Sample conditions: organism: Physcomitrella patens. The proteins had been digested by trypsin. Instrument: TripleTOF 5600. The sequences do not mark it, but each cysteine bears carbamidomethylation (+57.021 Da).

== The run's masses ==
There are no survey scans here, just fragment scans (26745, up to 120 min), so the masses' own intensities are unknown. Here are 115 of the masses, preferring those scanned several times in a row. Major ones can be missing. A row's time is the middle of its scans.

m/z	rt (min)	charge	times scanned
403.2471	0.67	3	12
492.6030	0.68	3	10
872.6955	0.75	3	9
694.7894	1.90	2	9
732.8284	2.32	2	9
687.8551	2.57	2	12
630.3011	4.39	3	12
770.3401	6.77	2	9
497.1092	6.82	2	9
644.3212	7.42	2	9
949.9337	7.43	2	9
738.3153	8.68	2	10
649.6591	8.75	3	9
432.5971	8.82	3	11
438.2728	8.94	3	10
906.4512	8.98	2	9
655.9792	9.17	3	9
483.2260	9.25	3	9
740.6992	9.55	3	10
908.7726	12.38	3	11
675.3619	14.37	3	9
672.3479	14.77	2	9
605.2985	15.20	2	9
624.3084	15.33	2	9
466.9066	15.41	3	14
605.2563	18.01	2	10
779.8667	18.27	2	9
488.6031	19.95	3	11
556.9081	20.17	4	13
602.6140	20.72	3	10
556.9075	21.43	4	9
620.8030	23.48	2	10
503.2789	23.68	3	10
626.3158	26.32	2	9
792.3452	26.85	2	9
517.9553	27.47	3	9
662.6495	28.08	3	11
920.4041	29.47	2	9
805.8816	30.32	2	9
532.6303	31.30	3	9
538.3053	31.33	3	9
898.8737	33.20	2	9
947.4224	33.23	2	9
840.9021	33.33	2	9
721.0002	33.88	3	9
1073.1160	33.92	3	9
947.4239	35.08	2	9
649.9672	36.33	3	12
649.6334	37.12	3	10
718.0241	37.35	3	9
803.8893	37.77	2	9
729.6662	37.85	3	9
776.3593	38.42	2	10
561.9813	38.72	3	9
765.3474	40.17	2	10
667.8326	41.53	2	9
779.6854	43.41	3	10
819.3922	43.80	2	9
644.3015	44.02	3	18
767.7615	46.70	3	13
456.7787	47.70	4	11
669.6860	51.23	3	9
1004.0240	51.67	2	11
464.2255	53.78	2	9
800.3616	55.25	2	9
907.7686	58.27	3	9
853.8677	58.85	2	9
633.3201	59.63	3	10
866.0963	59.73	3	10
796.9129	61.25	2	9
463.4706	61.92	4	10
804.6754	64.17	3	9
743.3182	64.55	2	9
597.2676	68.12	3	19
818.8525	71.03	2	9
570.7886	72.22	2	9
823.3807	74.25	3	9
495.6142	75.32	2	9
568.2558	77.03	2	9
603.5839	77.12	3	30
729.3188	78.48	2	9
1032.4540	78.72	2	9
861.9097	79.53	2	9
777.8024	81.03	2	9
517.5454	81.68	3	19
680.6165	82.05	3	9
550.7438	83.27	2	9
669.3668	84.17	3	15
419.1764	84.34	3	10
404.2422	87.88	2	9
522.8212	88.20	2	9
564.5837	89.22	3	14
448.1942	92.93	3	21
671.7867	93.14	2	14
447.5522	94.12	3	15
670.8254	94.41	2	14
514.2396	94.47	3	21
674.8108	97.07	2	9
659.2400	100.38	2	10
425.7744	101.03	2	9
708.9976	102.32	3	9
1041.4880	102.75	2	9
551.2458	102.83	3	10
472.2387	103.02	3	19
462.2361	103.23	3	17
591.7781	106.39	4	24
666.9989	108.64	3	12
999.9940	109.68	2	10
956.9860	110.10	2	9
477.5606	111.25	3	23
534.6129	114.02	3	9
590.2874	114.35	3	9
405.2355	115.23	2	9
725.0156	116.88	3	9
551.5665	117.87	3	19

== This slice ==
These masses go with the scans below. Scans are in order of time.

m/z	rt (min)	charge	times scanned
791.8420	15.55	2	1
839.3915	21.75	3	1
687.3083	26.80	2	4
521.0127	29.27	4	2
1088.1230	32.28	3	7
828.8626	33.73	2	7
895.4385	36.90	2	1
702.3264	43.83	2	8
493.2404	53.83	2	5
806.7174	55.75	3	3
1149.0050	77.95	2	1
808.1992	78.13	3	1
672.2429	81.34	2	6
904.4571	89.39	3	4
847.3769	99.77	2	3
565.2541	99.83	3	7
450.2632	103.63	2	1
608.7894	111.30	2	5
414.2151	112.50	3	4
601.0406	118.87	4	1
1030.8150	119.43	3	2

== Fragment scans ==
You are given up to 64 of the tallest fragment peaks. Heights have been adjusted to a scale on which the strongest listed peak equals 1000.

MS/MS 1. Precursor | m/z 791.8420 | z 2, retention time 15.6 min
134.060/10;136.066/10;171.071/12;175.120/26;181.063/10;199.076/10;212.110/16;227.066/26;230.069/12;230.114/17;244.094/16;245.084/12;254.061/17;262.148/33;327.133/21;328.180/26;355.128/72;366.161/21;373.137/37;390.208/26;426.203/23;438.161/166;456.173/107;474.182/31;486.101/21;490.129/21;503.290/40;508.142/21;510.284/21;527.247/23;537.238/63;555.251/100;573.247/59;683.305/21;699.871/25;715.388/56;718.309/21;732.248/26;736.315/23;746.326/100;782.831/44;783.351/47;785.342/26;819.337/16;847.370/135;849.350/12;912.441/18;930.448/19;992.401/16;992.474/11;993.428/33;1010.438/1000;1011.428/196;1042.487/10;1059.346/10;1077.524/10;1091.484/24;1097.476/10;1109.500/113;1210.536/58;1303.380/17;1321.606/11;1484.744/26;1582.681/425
Fragment ions:
- 175.120: y1+
- 262.148: y2+
- 390.208: y3+
- 503.290: y4+
- 746.326: y5+
- 847.370: y6+
- 1010.438: y7+
- 1109.500: y8+
- 555.251: y8++
- 1210.536: y9+
- 373.137: b3+
- 474.182: b4+
- 573.247: b5+
- 736.315: b6+
- 1091.484: y8-H2O+
- 1321.606: y10-NH3+
- 227.066: b2-H2O+
- 355.128: b3-H2O+
- 456.173: b4-H2O+
- 718.309: b6-H2O+
- 819.337: b7-H2O+
- 782.831: parent-H2O++
- 1582.681: parent+
- 230.114: QT internal
- 244.094: DQ internal
Call: EDQTVYTY[+79.9663]IQSR
Est. probability: 99%

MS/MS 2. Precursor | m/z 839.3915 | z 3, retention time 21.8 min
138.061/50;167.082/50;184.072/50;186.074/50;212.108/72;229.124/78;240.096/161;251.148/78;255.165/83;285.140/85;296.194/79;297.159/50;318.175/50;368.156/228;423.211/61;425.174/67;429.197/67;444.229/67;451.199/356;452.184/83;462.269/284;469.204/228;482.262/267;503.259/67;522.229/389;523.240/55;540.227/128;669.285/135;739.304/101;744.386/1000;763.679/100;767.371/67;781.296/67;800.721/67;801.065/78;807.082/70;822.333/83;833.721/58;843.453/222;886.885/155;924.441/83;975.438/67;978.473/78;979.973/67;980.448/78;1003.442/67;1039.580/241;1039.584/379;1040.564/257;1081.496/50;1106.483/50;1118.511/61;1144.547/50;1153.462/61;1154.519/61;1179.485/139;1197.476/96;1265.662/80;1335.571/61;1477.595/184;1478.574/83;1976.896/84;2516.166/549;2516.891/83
Fragment ions:
- 318.175: y3+
- 744.386: y7+
- 843.453: y8+
- 1039.580: y10+
- 1265.662: y12+
- 767.371: y14++
- 924.441: y17++
- 1976.896: y18+
- 240.096: b2+
- 368.156: b3+
- 469.204: b4+
- 669.285: b6+
- 1477.595: b13+
- 739.304: b13++
- 886.885: b16++
- 979.973: y18-H2O++
- 980.448: y18-NH3++
- 451.199: b4-H2O+
- 452.184: b4-NH3+
- 522.229: b5-H2O+
- 781.296: b7-NH3+
- 833.721: parent-NH3+++
- 296.194: PVV internal
Call: [-17.0265]-QQQTAEEGKTS[+79.9663]PEPVVPSIENGK
Est. probability: 90%
Alternative assignments: [-17.0265]-QQQTAEEGKT[+79.9663]SPEPVVPSIENGK, probability 10%

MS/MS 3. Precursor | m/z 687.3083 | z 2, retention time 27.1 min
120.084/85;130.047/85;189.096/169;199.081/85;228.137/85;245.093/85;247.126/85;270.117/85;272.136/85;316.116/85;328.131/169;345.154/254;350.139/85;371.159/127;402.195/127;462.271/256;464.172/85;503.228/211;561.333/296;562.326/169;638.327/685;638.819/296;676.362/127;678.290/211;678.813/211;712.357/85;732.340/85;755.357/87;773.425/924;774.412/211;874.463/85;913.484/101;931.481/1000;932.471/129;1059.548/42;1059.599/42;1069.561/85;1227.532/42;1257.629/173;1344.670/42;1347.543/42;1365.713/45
Fragment ions:
- 462.271: y4+
- 561.333: y5+
- 676.362: y6+
- 773.425: y7+
- 874.463: y8+
- 931.481: y9+
- 1059.548: y10+
- 913.484: y9-H2O+
- 345.154: b3-H3PO4+
- 503.228: b5-H3PO4+
- 638.327: parent-H3PO4++
- 678.290: parent-H2O++
- 371.159: GTPD internal
- 120.084: immonium F
Call: S[+79.9663]FQGTPDVSSLR
Est. probability: 99%

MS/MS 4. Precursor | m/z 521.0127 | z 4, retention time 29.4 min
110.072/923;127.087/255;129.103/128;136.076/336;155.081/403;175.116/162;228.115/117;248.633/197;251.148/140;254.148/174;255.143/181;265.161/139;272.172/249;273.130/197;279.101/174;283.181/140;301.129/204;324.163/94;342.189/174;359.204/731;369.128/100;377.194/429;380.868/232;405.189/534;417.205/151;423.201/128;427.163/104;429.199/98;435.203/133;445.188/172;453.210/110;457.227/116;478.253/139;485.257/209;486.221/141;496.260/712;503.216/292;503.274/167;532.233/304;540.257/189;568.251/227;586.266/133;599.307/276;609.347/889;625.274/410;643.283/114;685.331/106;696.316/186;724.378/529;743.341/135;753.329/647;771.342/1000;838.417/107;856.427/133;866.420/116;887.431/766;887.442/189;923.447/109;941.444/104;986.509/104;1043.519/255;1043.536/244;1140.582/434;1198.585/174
Fragment ions:
- 175.116: y1+
- 272.172: y2+
- 359.204: y3+
- 496.260: y4+
- 248.633: y4++
- 609.347: y5+
- 724.378: y6+
- 887.442: y7+
- 986.509: y8+
- 1043.519: y9+
- 1140.582: y10+
- 380.868: y10+++
- 599.307: y11++
- 423.201: b4+
- 586.266: b5+
- 643.283: b6+
- 771.342: b8+
- 941.444: b10+
- 255.143: y2-NH3+
- 478.253: y4-H2O+
- 405.189: b4-H2O+
- 568.251: b5-H2O+
- 625.274: b6-H2O+
- 696.316: b7-H2O+
- 753.329: b8-H2O+
- 866.420: b9-H2O+
- 923.447: b10-H2O+
- 127.087: GP-CO internal
- 155.081: GP internal
- 251.148: IH internal
- 254.148: PGV internal
- 301.129: HY internal
- 453.210: DIHS internal
- 110.072: immonium H
- 136.076: immonium Y
Call: EGVHYGAGIGPGVYDIHSPR
Est. probability: 99%

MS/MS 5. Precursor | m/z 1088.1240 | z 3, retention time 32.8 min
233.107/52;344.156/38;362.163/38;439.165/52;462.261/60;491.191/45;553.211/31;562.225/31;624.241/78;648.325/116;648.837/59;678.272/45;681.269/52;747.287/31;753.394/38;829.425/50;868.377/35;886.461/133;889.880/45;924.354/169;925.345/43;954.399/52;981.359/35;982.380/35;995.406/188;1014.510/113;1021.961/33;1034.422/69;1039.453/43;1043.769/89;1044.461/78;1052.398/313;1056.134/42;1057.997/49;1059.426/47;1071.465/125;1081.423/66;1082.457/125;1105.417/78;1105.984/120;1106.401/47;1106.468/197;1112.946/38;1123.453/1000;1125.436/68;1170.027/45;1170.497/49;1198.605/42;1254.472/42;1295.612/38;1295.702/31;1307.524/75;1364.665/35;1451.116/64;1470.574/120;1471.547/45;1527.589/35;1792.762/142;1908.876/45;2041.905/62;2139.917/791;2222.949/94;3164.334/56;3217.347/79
Fragment ions:
- 362.163: y3+
- 491.191: y4+
- 829.425: y7+
- 886.461: y8+
- 1014.510: y10+
- 1198.605: y12+
- 648.325: y13++
- 868.377: y17++
- 1792.762: y18+
- 2139.917: y21+
- 1105.984: y22++
- 1170.027: y24++
- 439.165: b3+
- 553.211: b5+
- 624.241: b6+
- 681.269: b7+
- 924.354: b10+
- 981.359: b11+
- 1052.398: b12+
- 1123.453: b13+
- 1307.524: b15+
- 1470.574: b16+
- 1527.589: b17+
- 1451.116: b31++
- 1364.665: y14-H3PO4+
- 2041.905: y21-H3PO4+
- 1105.417: b13-H2O+
- 1106.401: b13-NH3+
- 1082.457: parent-NH3+++
Call: M[+15.9949]YQGGAGGGEGAAPSYGGTDS[+79.9663]PPSGAGPKIEEVD
Est. probability: 90%
Alternative assignments: M[+15.9949]YQGGAGGGEGAAPSYGGT[+79.9663]DSPPSGAGPKIEEVD, probability 5%

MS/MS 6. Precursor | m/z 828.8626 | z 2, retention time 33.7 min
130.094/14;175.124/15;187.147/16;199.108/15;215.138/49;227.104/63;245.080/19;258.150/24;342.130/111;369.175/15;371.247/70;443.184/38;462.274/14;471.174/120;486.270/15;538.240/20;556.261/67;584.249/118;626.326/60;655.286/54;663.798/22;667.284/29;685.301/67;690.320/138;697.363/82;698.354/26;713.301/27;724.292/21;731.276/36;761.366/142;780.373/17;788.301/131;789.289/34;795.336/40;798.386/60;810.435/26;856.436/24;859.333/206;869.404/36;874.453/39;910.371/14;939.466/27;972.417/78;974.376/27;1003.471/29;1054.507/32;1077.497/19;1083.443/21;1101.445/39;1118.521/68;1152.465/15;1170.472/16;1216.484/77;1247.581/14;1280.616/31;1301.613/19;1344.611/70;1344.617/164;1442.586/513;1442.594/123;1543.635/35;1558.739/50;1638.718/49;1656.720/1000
Fragment ions:
- 584.249: y4+
- 731.276: y5+
- 788.301: y6+
- 859.333: y7+
- 972.417: y8+
- 1101.445: y9+
- 1216.484: y10+
- 1442.586: y12+
- 1543.635: y13+
- 215.138: b2+
- 556.261: b5+
- 685.301: b6+
- 798.386: b7+
- 486.270: y4-H3PO4+
- 690.320: y6-H3PO4+
- 761.366: y7-H3PO4+
- 795.336: y7-CH4SO+
- 874.453: y8-H3PO4+
- 1003.471: y9-H3PO4+
- 1083.443: y9-H2O+
- 1118.521: y10-H3PO4+
- 1344.611: y12-H3PO4+
- 667.284: b6-H2O+
- 780.373: b7-H2O+
- 187.147: a2+
- 1656.720: parent+
- 199.108: TP internal
- 342.130: PED internal
- 471.174: PEDE internal
Call: ITPEDEIAGM[+15.9949]DLT[+79.9663]R
Est. probability: 99%

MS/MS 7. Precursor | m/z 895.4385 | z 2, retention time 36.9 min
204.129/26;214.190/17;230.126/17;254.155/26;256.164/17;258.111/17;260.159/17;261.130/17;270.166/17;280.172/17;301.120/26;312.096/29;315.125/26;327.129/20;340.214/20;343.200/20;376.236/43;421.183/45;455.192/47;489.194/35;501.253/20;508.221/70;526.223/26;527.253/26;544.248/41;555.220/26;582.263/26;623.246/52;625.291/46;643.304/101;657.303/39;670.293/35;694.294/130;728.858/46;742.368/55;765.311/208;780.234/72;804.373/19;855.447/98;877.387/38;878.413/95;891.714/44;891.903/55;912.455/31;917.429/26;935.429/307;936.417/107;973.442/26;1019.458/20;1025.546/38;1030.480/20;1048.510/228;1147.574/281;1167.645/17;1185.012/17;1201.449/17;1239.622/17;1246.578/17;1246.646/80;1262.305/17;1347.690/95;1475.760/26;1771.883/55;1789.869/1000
Fragment ions:
- 421.183: y4+
- 508.221: y5+
- 623.246: y6+
- 694.294: y7+
- 765.311: y8+
- 878.413: y9+
- 935.429: y10+
- 1048.510: y11+
- 1147.574: y12+
- 1246.646: y13+
- 1347.690: y14+
- 1475.760: y15+
- 258.111: b3+
- 315.125: b4+
- 643.304: b7+
- 742.368: b8+
- 855.447: b9+
- 1025.546: b11+
- 1167.645: b13+
- 917.429: y10-H2O+
- 1030.480: y11-H2O+
- 526.223: b6-H2O+
- 625.291: b7-H2O+
- 1789.869: parent+
- 256.164: LAA internal
Call: AADGQTVVIGLAADSGCGK
Est. probability: 99%

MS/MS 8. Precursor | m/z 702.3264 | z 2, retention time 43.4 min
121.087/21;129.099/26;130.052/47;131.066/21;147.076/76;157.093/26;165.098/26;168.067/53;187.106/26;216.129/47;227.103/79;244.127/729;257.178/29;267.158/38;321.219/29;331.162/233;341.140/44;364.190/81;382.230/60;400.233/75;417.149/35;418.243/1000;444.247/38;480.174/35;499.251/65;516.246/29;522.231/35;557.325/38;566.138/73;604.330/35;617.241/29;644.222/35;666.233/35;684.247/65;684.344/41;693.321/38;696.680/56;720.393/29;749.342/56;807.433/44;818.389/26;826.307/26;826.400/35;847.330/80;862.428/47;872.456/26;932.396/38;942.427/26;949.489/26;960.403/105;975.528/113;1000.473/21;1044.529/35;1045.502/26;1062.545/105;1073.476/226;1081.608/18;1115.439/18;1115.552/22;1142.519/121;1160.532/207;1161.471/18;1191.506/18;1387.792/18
Fragment ions: nothing assigned
Call: none found

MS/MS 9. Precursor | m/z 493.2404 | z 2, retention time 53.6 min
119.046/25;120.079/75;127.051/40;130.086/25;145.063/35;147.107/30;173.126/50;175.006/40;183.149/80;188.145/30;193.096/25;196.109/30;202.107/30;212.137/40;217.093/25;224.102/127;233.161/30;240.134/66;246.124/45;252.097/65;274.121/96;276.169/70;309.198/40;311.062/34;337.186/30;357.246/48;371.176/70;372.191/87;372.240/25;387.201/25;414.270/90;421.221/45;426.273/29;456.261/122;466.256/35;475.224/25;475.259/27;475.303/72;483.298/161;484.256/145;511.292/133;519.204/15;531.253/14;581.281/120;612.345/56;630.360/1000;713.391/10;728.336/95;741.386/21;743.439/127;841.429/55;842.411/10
Fragment ions:
- 357.246: y3+
- 414.270: y4+
- 581.281: y5+
- 728.336: y6+
- 841.429: y7+
- 421.221: y7++
- 145.063: b2+
- 130.086: y1-NH3+
- 483.298: y5-H3PO4+
- 630.360: y6-H3PO4+
- 743.439: y7-H3PO4+
- 127.051: b2-H2O+
- 240.134: b3-H2O+
- 387.201: b4-H2O+
- 531.253: b6-H3PO4+
- 741.386: b8-H3PO4+
- 120.079: immonium F
Call: GSIFS[+79.9663]GPIK
Est. probability: 99%

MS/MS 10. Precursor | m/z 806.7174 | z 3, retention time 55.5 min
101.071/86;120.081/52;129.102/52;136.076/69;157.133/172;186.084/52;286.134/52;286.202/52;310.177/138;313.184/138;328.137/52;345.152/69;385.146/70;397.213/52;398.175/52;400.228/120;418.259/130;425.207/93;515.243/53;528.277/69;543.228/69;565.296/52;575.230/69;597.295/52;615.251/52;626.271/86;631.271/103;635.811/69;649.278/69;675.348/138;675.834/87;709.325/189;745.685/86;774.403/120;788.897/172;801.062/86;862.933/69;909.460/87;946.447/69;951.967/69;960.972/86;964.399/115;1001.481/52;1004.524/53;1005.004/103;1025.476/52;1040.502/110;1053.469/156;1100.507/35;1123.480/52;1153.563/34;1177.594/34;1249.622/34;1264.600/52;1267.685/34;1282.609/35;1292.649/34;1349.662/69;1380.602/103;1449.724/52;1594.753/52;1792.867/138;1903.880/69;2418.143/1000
Fragment ions:
- 310.177: y2+
- 425.207: y3+
- 1292.649: y11+
- 1349.662: y12+
- 675.348: y12++
- 788.897: y15++
- 1053.469: y19++
- 313.184: b3+
- 528.277: b5+
- 129.102: y1-H2O+
- 1792.867: y17-H3PO4+
- 960.972: y18-H3PO4++
- 597.295: b6-H3PO4+
- 157.133: a2+
- 2418.143: parent+
- 101.071: immonium Q
- 120.081: immonium F
- 136.076: immonium Y
Call: ALQSQS[+79.9663]FGAVGDDRVTPALDYK
Est. probability: 90%

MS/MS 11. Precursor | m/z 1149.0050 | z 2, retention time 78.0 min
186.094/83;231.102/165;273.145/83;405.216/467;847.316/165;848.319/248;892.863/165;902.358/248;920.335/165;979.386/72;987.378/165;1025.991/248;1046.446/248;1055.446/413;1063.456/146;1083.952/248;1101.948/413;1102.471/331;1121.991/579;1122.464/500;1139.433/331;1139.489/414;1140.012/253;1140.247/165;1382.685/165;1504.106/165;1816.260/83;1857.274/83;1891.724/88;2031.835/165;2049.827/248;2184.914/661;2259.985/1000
Fragment ions: nothing assigned
Call: no reliable match

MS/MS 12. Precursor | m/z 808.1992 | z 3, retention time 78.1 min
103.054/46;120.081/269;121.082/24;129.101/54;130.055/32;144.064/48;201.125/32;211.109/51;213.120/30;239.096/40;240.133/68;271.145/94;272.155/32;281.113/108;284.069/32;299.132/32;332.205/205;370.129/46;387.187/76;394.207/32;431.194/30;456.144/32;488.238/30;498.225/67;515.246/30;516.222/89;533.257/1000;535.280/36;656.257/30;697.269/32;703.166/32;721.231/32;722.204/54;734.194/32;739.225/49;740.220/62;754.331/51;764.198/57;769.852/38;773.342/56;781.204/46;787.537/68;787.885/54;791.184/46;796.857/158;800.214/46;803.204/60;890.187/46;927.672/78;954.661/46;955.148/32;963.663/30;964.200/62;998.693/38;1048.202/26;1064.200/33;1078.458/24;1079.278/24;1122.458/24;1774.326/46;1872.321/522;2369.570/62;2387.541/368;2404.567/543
Fragment ions: nothing assigned
Call: unidentified

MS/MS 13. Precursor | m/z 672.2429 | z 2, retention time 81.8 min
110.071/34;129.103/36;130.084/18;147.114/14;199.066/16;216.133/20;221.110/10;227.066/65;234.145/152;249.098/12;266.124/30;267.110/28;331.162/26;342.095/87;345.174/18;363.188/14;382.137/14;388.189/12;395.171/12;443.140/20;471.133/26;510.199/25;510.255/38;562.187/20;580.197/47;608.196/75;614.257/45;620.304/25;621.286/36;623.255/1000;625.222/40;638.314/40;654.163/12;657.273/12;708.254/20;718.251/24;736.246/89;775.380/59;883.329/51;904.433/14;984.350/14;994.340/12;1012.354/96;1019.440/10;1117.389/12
Fragment ions:
- 147.114: y1+
- 234.145: y2+
- 363.188: y3+
- 510.255: y4+
- 638.314: y5+
- 775.380: y6+
- 388.189: y6++
- 1019.440: y8+
- 129.103: y1-H2O+
- 130.084: y1-NH3+
- 216.133: y2-H2O+
- 345.174: y3-H2O+
- 620.304: y5-H2O+
- 621.286: y5-NH3+
- 227.066: b2-H3PO4+
- 342.095: b3-H3PO4+
- 471.133: b4-H3PO4+
- 608.196: b5-H3PO4+
- 736.246: b6-H3PO4+
- 883.329: b7-H3PO4+
- 1012.354: b8-H3PO4+
- 623.255: parent-H3PO4++
- 249.098: EH-H2O internal
- 266.124: HQ internal
- 267.110: EH internal
- 382.137: DEH internal
- 110.071: immonium H
Call: [+42.0106]-S[+79.9663]DDEHQFESK
Est. probability: 99%

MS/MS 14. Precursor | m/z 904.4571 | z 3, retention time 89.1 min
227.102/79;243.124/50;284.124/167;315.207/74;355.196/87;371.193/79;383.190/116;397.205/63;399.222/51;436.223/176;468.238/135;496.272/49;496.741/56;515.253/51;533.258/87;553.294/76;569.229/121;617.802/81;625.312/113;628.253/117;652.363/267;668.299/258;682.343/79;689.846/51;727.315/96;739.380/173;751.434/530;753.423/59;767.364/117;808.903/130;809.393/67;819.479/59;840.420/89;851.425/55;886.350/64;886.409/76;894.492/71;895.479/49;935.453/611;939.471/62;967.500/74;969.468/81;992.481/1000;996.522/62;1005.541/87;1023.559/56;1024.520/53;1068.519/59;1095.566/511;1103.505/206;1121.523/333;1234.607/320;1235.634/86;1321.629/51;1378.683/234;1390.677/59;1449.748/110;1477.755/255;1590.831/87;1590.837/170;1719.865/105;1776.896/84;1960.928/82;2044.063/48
Fragment ions:
- 315.207: y3+
- 569.229: y5+
- 668.299: y6+
- 767.364: y7+
- 935.453: y9+
- 992.481: y10+
- 496.741: y10++
- 1121.523: y11+
- 1234.607: y12+
- 617.802: y12++
- 1390.677: y14+
- 808.903: y16++
- 1960.928: y20+
- 371.193: b4+
- 468.238: b5+
- 652.363: b7+
- 751.434: b8+
- 967.500: b10+
- 1024.520: b11+
- 1095.566: b12+
- 1378.683: b15+
- 1477.755: b16+
- 1590.837: b17+
- 1719.865: b18+
- 1776.896: b19+
- 2044.063: b22+
- 894.492: y10-H3PO4+
- 1023.559: y11-H3PO4+
- 1103.505: y11-H2O+
- 1449.748: a16+
- 227.102: PE internal
- 284.124: DPA internal
- 383.190: VDPA internal
- 397.205: DPAL internal
- 399.222: EGVI internal
- 496.272: PEGVI internal
Call: VGVDPALVSEGAPEGVIEGPAVVSS[+79.9663]PAK
Est. probability: 80%
Alternative assignments: VGVDPALVSEGAPEGVIEGPAVVS[+79.9663]SPAK, probability 15%

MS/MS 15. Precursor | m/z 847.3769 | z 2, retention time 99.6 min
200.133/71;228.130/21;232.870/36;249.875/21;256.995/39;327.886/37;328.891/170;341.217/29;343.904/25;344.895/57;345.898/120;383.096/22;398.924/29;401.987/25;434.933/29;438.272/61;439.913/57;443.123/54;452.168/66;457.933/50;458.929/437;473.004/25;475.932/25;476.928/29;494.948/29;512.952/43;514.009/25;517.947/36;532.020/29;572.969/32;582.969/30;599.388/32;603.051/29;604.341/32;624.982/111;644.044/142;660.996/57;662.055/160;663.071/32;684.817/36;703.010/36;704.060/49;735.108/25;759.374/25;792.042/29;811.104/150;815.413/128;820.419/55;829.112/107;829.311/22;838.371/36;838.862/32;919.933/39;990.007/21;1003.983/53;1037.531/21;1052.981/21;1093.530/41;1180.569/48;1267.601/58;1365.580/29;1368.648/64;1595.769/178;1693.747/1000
Fragment ions:
- 604.341: y5+
- 820.419: y7+
- 1365.580: y12+
- 228.130: b2+
- 1093.530: y10-H3PO4+
- 1180.569: y11-H3PO4+
- 1267.601: y12-H3PO4+
- 1368.648: y13-H3PO4+
- 684.817: y13-H3PO4++
- 838.371: parent-H2O++
- 838.862: parent-NH3++
- 1693.747: parent+
Call: NLTSSGS[+79.9663]FSEAETRK
Est. probability: 60%
Alternative assignments: NLTSS[+79.9663]GSFSEAETRK, probability 15%; NLTS[+79.9663]SGSFSEAETRK, probability 5%

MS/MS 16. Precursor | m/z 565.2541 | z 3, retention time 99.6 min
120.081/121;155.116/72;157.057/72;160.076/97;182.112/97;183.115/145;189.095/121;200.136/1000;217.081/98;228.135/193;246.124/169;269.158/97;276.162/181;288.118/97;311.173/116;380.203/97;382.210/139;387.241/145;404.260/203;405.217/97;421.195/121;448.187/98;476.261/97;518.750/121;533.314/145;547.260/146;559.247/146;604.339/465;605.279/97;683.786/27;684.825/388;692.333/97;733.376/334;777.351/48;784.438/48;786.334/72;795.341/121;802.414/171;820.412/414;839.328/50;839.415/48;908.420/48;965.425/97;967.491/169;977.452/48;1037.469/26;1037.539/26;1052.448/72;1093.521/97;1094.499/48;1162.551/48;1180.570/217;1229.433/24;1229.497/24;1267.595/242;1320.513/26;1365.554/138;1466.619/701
Fragment ions:
- 404.260: y3+
- 533.314: y4+
- 604.339: y5+
- 733.376: y6+
- 820.412: y7+
- 967.491: y8+
- 1365.554: y12+
- 1466.619: y13+
- 228.135: b2+
- 387.241: y3-NH3+
- 802.414: y7-H2O+
- 518.750: y9-H3PO4++
- 1093.521: y10-H3PO4+
- 547.260: y10-H3PO4++
- 1180.570: y11-H3PO4+
- 1267.595: y12-H3PO4+
- 684.825: y13-H3PO4++
- 311.173: b3-H2O+
- 200.136: a2+
- 559.247: parent-H2O+++
- 217.081: SE internal
- 288.118: SEA internal
- 120.081: immonium F
Call: NLTSSGS[+79.9663]FSEAETRK
Est. probability: 95%

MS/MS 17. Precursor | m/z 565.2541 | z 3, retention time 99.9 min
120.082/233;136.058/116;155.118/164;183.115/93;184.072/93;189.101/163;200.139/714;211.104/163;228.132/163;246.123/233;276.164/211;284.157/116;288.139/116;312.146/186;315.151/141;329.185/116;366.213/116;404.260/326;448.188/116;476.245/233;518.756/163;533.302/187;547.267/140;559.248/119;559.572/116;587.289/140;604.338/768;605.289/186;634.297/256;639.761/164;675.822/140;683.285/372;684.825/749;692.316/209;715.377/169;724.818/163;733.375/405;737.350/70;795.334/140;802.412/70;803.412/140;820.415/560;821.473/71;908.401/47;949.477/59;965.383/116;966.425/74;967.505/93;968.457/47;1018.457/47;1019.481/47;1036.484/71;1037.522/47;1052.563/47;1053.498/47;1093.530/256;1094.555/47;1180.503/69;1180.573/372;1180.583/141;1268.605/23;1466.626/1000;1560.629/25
The same precursor as scan 16 and at about the same time. Shared peaks include scan 16's b2+, y3+, y4+, y5+, y6+, y7+ and y13+.
Fragment ions:
- 404.260: y3+
- 533.302: y4+
- 604.338: y5+
- 733.375: y6+
- 820.415: y7+
- 639.761: y11++
- 683.285: y12++
- 1466.626: y13+
- 228.132: b2+
- 329.185: b3+
- 715.377: y6-H2O+
- 802.412: y7-H2O+
- 949.477: y8-H2O+
- 518.756: y9-H3PO4++
- 1093.530: y10-H3PO4+
- 547.267: y10-H3PO4++
- 1180.573: y11-H3PO4+
- 634.297: y12-H3PO4++
- 684.825: y13-H3PO4++
- 724.818: y13-H2O++
- 211.104: b2-NH3+
- 200.139: a2+
- 559.248: parent-H2O+++
- 559.572: parent-NH3+++
- 120.082: immonium F
Call: NLTSSGS[+79.9663]FSEAETRK
Est. probability: 90%
Alternative assignments: NLTSSGSFS[+79.9663]EAETRK, probability 10%

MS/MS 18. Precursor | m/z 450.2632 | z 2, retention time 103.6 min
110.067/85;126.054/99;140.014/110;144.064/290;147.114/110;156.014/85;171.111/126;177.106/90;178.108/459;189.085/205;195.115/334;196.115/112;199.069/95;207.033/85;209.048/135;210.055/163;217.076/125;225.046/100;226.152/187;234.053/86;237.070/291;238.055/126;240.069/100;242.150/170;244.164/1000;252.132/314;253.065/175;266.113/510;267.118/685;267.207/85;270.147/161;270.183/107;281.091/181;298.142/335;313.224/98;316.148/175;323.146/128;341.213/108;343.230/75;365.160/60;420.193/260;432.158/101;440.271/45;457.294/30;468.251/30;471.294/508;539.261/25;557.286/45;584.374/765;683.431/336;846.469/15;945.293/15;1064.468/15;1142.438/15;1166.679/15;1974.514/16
Fragment ions:
- 147.114: y1+
- 244.164: y2+
- 343.230: y3+
- 471.294: y5+
- 584.374: y6+
- 683.431: y7+
- 217.076: b2+
- 316.148: b3+
- 557.286: b6+
- 226.152: y2-H2O+
- 199.069: b2-H2O+
- 298.142: b3-H2O+
- 468.251: b5-H2O+
- 189.085: a2+
- 242.150: IGA internal
Call: DTVIGAVPK
Est. probability: 99%

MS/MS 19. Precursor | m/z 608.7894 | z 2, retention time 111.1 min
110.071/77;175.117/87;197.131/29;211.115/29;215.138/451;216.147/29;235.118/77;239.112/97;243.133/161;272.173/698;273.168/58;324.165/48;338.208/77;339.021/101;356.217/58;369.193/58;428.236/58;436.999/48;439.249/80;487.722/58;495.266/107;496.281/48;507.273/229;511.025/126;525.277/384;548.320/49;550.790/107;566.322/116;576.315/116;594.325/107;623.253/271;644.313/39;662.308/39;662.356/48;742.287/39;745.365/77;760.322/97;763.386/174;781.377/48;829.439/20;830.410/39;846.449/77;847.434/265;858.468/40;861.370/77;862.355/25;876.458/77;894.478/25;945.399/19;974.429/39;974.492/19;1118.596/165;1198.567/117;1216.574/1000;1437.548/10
Fragment ions:
- 175.117: y1+
- 272.173: y2+
- 623.253: y5+
- 760.322: y6+
- 861.370: y7+
- 974.429: y8+
- 487.722: y8++
- 243.133: b2+
- 356.217: b3+
- 594.325: b5+
- 945.399: b8+
- 525.277: y5-H3PO4+
- 763.386: y7-H3PO4+
- 876.458: y8-H3PO4+
- 338.208: b3-H2O+
- 439.249: b4-H2O+
- 576.315: b5-H2O+
- 847.434: b8-H3PO4+
- 215.138: a2+
- 1216.574: parent+
- 235.118: HP internal
- 239.112: TH internal
- 110.071: immonium H
Call: EIITHPSS[+79.9663]PR
Est. probability: 95%
Alternative assignments: EIITHPS[+79.9663]SPR, probability 5%

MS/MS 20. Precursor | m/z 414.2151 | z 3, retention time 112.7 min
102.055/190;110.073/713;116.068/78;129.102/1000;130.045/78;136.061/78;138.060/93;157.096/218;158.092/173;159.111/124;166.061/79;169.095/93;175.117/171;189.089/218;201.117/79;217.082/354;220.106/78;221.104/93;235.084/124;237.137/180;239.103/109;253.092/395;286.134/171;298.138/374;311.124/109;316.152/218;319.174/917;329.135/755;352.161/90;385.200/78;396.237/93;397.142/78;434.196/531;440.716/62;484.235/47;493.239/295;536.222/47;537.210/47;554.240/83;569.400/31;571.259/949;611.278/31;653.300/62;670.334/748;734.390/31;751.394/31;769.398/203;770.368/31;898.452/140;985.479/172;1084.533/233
Fragment ions:
- 175.117: y1+
- 319.174: y3+
- 434.196: y4+
- 571.259: y5+
- 286.134: y5++
- 670.334: y6+
- 769.398: y7+
- 385.200: y7++
- 898.452: y8+
- 985.479: y9+
- 493.239: y9++
- 1084.533: y10+
- 157.096: b2+
- 158.092: y1-NH3+
- 554.240: y5-NH3+
- 653.300: y6-NH3+
- 751.394: y7-H2O+
- 440.716: y8-H2O++
- 484.235: y9-H2O++
- 129.102: a2+
- 189.089: SE-CO internal
- 217.082: SE internal
- 237.137: VH internal
- 253.092: HD internal
- 298.138: VSE-H2O internal
- 316.152: VSE internal
- 352.161: VHD internal
- 102.055: immonium E
- 110.073: immonium H
Call: GVVSEVVHDSGR
Est. probability: 99%

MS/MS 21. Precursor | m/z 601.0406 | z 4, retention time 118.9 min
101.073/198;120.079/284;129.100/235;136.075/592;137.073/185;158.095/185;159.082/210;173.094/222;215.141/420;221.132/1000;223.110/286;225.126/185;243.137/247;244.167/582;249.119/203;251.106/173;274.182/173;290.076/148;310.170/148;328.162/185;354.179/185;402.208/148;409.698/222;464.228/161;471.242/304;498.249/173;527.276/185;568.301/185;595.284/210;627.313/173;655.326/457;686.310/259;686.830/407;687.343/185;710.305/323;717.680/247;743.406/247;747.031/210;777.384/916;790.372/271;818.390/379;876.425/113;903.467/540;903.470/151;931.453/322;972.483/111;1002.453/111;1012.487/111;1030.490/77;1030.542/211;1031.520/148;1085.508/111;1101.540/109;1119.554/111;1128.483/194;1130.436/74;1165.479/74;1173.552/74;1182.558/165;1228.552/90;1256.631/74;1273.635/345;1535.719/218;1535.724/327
Fragment ions:
- 244.167: y2+
- 1128.483: y9+
- 686.310: y12++
- 717.680: y19+++
- 1119.554: y20++
- 251.106: b2+
- 464.228: b4+
- 818.390: b7+
- 409.698: b7++
- 931.453: b8+
- 1030.542: b9+
- 1273.635: b12+
- 1101.540: y10-H3PO4+
- 743.406: y14-H3PO4++
- 1256.631: b12-NH3+
- 1030.490: b19-H3PO4++
- 223.110: a2+
- 903.470: a8+
- 101.073: immonium Q
- 136.075: immonium Y
Call: YSGREPQLVTAATTTRS[+79.9663]EEPK
Est. probability: 30%
Alternative assignments: YSGREPQLVTAAT[+79.9663]TTRSEEPK, probability 25%; YSGREPQLVTAATTT[+79.9663]RSEEPK, probability 15%; YSGREPQLVTAATT[+79.9663]TRSEEPK, probability 15%

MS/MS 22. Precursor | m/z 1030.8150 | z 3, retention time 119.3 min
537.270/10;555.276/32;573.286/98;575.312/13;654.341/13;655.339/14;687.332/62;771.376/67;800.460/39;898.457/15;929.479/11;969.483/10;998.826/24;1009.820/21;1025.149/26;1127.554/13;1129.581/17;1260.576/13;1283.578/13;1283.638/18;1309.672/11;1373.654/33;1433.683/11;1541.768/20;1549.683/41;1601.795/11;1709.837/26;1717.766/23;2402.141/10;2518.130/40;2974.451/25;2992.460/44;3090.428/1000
Fragment ions:
- 575.312: y5+
- 800.460: y7+
- 929.479: y8+
- 1129.581: y10+
- 1373.654: y12+
- 687.332: y12++
- 1541.768: y14+
- 771.376: y14++
- 1709.837: y16+
- 2518.130: y24+
- 573.286: b5+
- 898.457: b8+
- 969.483: b9+
- 1127.554: b11+
- 1549.683: b15+
- 1717.766: b17+
- 555.276: b5-H2O+
- 1025.149: parent-NH3+++
- 3090.428: parent+
- 654.341: PKAEEV internal
Call: KEESVPEVASASS[+79.9663]PAPAPM[+15.9949]AEEPKAEEVK
Est. probability: 70%
Alternative assignments: KEESVPEVASAS[+79.9663]SPAPAPM[+15.9949]AEEPKAEEVK, probability 20%

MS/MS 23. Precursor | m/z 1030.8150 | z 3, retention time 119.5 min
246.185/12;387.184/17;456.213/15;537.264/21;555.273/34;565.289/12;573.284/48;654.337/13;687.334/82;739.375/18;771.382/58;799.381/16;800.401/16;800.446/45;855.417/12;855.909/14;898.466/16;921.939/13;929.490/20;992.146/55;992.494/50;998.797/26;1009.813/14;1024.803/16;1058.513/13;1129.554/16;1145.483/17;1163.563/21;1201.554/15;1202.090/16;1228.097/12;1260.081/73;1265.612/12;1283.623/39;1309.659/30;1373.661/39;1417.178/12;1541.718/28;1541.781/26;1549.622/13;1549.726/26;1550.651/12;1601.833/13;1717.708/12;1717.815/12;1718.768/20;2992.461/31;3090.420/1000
Fragment ions:
- 246.185: y2+
- 800.446: y7+
- 929.490: y8+
- 1129.554: y10+
- 565.289: y10++
- 1373.661: y12+
- 687.334: y12++
- 1541.781: y14+
- 771.382: y14++
- 855.417: y16++
- 387.184: b3+
- 573.284: b5+
- 799.381: b7+
- 898.466: b8+
- 1309.659: y12-CH4SO+
- 739.375: y14-CH4SO++
- 456.213: b4-H2O+
- 555.273: b5-H2O+
- 1283.623: b13-H3PO4+
- 1024.803: parent-H2O+++
- 3090.420: parent+
Call: KEESVPEVASASS[+79.9663]PAPAPM[+15.9949]AEEPKAEEVK
Est. probability: 70%
Alternative assignments: KEESVPEVASAS[+79.9663]SPAPAPM[+15.9949]AEEPKAEEVK, probability 15%

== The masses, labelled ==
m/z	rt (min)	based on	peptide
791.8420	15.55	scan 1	EDQTVYTY[+79.9663]IQSR
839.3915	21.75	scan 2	[-17.0265]-QQQTAEEGKTS[+79.9663]PEPVVPSIENGK (site uncertain)
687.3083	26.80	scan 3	S[+79.9663]FQGTPDVSSLR
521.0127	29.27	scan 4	EGVHYGAGIGPGVYDIHSPR
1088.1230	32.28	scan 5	M[+15.9949]YQGGAGGGEGAAPSYGGTDS[+79.9663]PPSGAGPKIEEVD (site uncertain)
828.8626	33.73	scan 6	ITPEDEIAGM[+15.9949]DLT[+79.9663]R
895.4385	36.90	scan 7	AADGQTVVIGLAADSGCGK
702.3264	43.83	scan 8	unassigned
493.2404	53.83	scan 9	GSIFS[+79.9663]GPIK
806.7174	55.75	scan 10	ALQSQS[+79.9663]FGAVGDDRVTPALDYK
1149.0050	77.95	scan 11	unassigned
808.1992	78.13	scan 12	unassigned
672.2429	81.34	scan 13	[+42.0106]-S[+79.9663]DDEHQFESK
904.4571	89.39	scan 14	VGVDPALVSEGAPEGVIEGPAVVSS[+79.9663]PAK (site uncertain)
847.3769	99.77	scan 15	NLTSSGS[+79.9663]FSEAETRK (site uncertain)
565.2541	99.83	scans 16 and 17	NLTSSGS[+79.9663]FSEAETRK
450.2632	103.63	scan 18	DTVIGAVPK
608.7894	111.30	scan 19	EIITHPSS[+79.9663]PR (site uncertain)
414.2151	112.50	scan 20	GVVSEVVHDSGR
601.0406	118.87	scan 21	YSGREPQLVTAATTTRS[+79.9663]EEPK (site uncertain)
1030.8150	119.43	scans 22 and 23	KEESVPEVASASS[+79.9663]PAPAPM[+15.9949]AEEPKAEEVK (site uncertain)